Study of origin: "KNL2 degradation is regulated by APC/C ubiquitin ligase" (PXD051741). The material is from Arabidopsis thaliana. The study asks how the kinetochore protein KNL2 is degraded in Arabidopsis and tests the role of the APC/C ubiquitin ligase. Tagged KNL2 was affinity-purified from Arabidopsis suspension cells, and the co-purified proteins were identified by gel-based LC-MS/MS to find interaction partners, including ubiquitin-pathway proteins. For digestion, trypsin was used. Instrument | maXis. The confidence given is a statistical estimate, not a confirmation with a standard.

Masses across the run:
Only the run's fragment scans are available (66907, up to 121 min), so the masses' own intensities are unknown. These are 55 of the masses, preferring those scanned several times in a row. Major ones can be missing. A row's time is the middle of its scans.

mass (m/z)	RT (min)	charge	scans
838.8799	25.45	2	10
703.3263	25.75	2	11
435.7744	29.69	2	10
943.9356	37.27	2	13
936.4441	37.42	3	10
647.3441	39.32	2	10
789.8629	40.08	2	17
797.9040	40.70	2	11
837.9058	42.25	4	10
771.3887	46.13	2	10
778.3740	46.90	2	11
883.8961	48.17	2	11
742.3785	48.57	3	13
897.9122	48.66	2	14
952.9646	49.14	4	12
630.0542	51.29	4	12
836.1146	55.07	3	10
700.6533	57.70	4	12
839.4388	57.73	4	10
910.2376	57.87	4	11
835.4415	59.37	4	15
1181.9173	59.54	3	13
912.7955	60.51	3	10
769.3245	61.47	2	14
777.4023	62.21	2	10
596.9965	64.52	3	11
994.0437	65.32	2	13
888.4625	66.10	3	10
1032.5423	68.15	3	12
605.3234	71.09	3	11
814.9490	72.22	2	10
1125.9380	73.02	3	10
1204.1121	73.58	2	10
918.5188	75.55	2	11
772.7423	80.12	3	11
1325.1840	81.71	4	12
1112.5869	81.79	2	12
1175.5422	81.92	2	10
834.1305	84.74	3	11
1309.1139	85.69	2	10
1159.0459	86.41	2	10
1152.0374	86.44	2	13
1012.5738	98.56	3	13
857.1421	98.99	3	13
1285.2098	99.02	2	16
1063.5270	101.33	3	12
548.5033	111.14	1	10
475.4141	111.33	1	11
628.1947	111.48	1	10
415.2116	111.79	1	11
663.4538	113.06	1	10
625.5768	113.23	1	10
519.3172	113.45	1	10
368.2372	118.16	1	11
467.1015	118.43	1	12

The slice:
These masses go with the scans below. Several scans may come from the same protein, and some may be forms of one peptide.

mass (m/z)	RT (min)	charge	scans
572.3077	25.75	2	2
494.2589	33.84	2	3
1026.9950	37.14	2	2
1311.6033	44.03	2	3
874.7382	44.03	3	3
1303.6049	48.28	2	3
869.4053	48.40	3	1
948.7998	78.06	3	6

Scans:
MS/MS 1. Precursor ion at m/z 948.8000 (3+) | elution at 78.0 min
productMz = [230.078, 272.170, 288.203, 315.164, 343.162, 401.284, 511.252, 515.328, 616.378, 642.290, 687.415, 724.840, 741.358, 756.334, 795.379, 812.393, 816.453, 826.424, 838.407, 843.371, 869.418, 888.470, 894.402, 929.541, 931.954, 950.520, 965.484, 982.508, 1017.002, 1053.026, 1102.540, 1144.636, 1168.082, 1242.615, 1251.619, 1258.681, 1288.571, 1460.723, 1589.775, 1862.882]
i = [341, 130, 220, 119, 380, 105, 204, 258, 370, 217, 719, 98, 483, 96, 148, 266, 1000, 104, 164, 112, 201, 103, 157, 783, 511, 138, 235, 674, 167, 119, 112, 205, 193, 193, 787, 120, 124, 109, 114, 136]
Labelled peaks:
288.203	y2 +LR
401.284	y3 +L
515.328	y4 +N
616.378	y5 +T
687.415	y6 +A
816.453	y7 +E
929.541	y8 +L
1144.636	y10 +SQ
1258.681	y11 +N
1460.723	y13 +DS
1589.775	y14 +E
795.379	y14^2
1862.882	y16 +WS
931.954	y16^2
1017.002	y18^2 +GI
1251.619	y23^2
230.078	b2 +DN
343.162	b3 +L
511.252	b5 +PA
642.290	b6 +M
741.358	b7 +V
812.393	b8 +A
869.418	b9 +G
982.508	b10 +I
1242.615	y23-H2O^2
965.484	b10-NH3
315.164	a3
Best hit: DNLPAMVAGIWSEDSNSQLEATNLLR
ID confidence: high, 99%

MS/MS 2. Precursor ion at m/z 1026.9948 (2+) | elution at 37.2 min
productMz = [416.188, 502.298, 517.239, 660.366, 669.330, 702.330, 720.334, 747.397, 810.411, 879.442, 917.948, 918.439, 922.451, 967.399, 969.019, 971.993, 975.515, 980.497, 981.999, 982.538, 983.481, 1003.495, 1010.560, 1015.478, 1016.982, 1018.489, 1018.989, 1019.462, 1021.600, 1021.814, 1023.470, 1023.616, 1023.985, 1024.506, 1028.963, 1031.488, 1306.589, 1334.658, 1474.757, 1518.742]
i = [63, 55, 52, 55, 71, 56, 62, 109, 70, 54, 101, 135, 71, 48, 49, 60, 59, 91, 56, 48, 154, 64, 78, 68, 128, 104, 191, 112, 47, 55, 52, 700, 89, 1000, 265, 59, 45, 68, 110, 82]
Labelled peaks:
502.298	y4
660.366	y6 +SA
747.397	y7 +S
975.515	y9 +DL
1518.742	y14
810.411	y15^2 +T
917.948	y18^2 +GSA
720.334	b8
1306.589	b13
416.188	b5-H2O
517.239	b6-H2O
702.330	b8-H2O
1018.489	precursor-NH3^2
1018.989	precursor-NH3^2 isotope
Best hit: AFGSATGQTEQDLSSANQLK
ID confidence: fairly high, 90%

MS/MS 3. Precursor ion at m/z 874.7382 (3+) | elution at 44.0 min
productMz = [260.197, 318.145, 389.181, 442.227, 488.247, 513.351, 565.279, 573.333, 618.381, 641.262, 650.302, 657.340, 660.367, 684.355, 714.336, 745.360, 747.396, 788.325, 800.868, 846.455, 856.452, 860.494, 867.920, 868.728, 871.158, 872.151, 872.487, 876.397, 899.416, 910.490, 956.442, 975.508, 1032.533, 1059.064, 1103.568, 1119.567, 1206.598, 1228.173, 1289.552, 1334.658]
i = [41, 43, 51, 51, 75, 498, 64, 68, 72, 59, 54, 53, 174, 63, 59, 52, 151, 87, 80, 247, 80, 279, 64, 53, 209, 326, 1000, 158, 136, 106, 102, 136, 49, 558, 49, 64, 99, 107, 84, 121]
Compared with scan 2, this peptide measures about 569.22 Da heavier. Shared peaks include scan 2's y6, y7 and y9. Moved by the same mass: that scan's b8 to 1289.552 (b13 here).
Labelled peaks:
260.197	y2 +LK
573.333	y5 +ANQ
660.367	y6 +S
747.396	y7 +S
860.494	y8 +L
975.508	y9 +D
1103.568	y10 +Q
641.262	b6
788.325	b7 +F
1289.552	b13
318.145	b3-H2O
868.728	precursor-H2O^3
Best hit: FTSSM[+15.9949]AFGSATGQTEQDLSSANQLK
ID confidence: fairly high, 90%

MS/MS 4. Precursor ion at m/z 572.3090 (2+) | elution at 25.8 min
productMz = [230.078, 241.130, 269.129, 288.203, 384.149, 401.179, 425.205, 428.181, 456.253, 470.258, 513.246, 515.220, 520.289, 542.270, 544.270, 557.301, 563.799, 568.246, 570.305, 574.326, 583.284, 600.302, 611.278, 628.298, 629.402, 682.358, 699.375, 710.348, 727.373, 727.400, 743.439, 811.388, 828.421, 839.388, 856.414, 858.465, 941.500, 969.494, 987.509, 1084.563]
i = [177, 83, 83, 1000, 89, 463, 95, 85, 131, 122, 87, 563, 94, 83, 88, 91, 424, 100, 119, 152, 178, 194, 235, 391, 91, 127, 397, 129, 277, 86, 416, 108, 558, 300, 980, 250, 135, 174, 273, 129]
Labelled peaks:
288.203	y2 +IR
629.402	y5 +LVE
743.439	y6 +N
858.465	y7 +D
987.509	y8 +E
401.179	b3 +RED
515.220	b4 +N
628.298	b5 +L
727.373	b6 +V
856.414	b7 +E
969.494	b8 +I
384.149	b3-NH3
611.278	b5-NH3
710.348	b6-NH3
839.388	b7-NH3
699.375	a6
828.421	a7
941.500	a8
563.799	precursor-NH3^2
230.078	int(DN)
Best hit: REDNLVEIR
ID confidence: high, 99%

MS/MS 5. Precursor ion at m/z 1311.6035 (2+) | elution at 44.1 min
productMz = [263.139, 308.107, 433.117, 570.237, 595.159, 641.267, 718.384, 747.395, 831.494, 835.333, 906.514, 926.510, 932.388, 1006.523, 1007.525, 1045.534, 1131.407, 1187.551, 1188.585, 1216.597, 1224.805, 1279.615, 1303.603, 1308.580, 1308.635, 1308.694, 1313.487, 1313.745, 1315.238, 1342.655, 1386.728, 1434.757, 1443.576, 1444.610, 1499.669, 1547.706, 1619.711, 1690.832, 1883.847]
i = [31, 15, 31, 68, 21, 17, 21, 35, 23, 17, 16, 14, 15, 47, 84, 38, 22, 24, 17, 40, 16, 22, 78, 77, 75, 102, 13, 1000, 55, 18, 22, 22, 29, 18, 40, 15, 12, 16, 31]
Labelled peaks:
1690.832	y16
1187.551	y23^2
641.267	b6
932.388	b9 +FGS
1279.615	precursor-CH4SO^2
Best hit: FTSSM[+15.9949]AFGSATGQTEQDLSSANQLK
ID confidence: low, 60%

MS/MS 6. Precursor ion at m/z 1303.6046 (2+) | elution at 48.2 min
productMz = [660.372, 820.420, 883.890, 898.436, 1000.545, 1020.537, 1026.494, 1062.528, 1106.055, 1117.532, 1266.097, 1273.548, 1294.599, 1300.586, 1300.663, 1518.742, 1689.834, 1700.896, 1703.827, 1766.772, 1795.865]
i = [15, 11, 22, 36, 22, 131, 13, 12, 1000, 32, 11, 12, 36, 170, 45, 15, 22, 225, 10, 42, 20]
Relative to scan 2, this peptide measures about 553.22 Da heavier. The peaks in common include scan 2's y6 and y14. Shifted by that mass: that scan's b8 to 1273.548 (b13 here).
Labelled peaks:
660.372	y6
1518.742	y14
1273.548	b13
1294.599	precursor-H2O^2
Best hit: FTSSMAFGSATGQTEQDLSSANQLK
ID confidence: low, 60%

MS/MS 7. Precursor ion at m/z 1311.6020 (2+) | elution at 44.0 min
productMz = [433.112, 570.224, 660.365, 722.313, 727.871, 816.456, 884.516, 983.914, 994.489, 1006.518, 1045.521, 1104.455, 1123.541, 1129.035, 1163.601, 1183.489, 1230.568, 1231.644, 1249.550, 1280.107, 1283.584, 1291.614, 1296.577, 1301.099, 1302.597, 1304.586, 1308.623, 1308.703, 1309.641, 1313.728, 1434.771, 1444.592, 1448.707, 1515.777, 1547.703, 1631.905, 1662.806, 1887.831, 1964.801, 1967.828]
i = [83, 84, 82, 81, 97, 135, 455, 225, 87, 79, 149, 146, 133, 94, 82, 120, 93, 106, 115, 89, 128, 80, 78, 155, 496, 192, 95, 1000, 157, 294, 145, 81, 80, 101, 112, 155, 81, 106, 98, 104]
Labelled peaks:
660.365	y6
570.224	b5
1104.455	b11
1302.597	precursor-H2O^2
Best hit: FTSSM[+15.9949]AFGSATGQTEQDLSSANQLK
ID confidence: low, 60%

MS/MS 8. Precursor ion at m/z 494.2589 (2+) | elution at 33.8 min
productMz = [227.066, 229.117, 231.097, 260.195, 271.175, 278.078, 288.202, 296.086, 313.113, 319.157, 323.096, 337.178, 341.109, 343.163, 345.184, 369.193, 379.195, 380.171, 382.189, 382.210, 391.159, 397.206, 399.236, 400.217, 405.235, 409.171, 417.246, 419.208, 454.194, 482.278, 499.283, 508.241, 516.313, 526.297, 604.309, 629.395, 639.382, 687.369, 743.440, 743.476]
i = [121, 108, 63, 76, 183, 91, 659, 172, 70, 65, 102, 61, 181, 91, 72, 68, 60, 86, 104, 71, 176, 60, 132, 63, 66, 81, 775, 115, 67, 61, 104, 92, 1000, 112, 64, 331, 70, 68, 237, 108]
Compared with scan 4, this peptide measures about 156.10 Da lighter. The peaks in common include that scan's y2, y5 and y6.
Labelled peaks:
288.202	y2 +IR
417.246	y3 +E
516.313	y4 +V
629.395	y5 +L
743.440	y6 +N
271.175	y2-NH3
399.236	y3-H2O
400.217	y3-NH3
499.283	y4-NH3
227.066	b2-H2O
341.109	b3-H2O
454.194	b4-H2O
229.117	int(VE)
343.163	int(DNL)
Best hit: EDNLVEIR
ID confidence: high, 99%

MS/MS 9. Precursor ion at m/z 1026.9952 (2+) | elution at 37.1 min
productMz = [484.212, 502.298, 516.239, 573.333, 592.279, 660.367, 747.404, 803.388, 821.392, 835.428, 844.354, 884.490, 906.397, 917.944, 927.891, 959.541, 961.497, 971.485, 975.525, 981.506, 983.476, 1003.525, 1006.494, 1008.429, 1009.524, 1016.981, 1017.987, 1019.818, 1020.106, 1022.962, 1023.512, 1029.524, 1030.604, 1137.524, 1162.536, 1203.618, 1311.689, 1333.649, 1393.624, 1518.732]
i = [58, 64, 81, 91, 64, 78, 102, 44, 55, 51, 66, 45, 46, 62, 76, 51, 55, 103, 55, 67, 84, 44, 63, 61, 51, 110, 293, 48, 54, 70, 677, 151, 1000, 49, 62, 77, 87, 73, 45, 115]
Same precursor as scan 2 and at about the same time. Recurring here: scan 2's y4, y6, y7, y9, y14 and y18^2.
Labelled peaks:
502.298	y4
573.333	y5 +A
660.367	y6 +S
747.404	y7 +S
975.525	y9 +DL
1333.649	y12 +TEQ
1518.732	y14 +GQ
917.944	y18^2
592.279	b7
821.392	b9 +QT
1393.624	b14
1017.987	precursor-H2O^2
Best hit: AFGSATGQTEQDLSSANQLK
ID confidence: high, 99%

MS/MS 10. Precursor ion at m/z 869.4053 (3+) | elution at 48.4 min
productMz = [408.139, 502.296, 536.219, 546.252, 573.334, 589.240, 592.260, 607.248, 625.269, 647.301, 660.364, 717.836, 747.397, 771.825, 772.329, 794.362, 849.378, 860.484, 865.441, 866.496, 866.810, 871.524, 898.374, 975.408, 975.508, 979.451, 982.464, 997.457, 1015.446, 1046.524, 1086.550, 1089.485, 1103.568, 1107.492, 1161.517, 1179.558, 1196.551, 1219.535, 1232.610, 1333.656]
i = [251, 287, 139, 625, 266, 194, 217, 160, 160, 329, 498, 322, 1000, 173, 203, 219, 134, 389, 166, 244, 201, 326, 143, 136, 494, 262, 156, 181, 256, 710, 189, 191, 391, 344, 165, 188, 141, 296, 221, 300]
Against scan 3, this peptide measures about 16.00 Da lighter. The peaks in common include that scan's y5, y6, y7, y8, y9 and y10. Shifted by that mass: scan 3's b6 to 625.269, b7 to 772.329.
Labelled peaks:
502.296	y4
573.334	y5 +A
660.364	y6 +S
747.397	y7 +S
860.484	y8 +L
975.508	y9 +D
1103.568	y10 +Q
1232.610	y11 +E
1333.656	y12 +T
625.269	b6
772.329	b7 +F
982.464	y19-H2O^2
536.219	b5-H2O
607.248	b6-H2O
898.374	b9-H2O
Best hit: FTSSMAFGSATGQTEQDLSSANQLK
ID confidence: high, 99%

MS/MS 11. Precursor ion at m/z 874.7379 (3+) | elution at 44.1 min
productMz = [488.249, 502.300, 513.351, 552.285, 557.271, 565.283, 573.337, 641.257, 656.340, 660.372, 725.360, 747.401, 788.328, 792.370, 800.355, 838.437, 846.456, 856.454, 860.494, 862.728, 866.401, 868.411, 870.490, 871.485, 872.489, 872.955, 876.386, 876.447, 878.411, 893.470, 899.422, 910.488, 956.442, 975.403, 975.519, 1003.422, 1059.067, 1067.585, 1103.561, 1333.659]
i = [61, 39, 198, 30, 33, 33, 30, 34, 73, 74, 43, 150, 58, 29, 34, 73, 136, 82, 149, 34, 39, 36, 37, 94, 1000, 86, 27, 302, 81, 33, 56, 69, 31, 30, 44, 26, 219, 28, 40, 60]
The same precursor as scan 3 and at about the same time. Shared peaks include scan 3's b6, b7, y5, y6, y7, y8, y9 and y10.
Labelled peaks:
502.300	y4
573.337	y5 +A
660.372	y6 +S
747.401	y7 +S
860.494	y8 +L
975.519	y9 +D
1103.561	y10 +Q
552.285	y10^2
1333.659	y12 +TE
641.257	b6
788.328	b7 +F
1003.422	b10 +GSA
Best hit: FTSSM[+15.9949]AFGSATGQTEQDLSSANQLK
ID confidence: fairly high, 90%

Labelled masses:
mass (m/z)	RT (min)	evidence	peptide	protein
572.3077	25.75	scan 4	REDNLVEIR	IMPA3 (or a close relative)
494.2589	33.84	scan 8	EDNLVEIR	IMPA3 (or a close relative)
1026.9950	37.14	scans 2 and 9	AFGSATGQTEQDLSSANQLK	IMPA3
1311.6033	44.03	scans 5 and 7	FTSSM[+15.9949]AFGSATGQTEQDLSSANQLK (uncertain)	IMPA3, if the peptide is right
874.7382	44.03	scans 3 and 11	FTSSM[+15.9949]AFGSATGQTEQDLSSANQLK	IMPA3
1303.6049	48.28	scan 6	FTSSMAFGSATGQTEQDLSSANQLK (uncertain)	IMPA3, if the peptide is right
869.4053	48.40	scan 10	FTSSMAFGSATGQTEQDLSSANQLK	IMPA3
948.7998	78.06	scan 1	DNLPAMVAGIWSEDSNSQLEATNLLR	IMPA3

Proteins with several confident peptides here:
- Scans 1, 2, 3, 4, 8, 9, 10 and 11: 5 peptides of Importin subunit alpha-3 (IMPA3, O04294). These scans cover residues 29-37 and 50-100 of its 531 residues. 2 of the peptides could also come from a close relative. Scans 5, 6 and 7 may belong here too.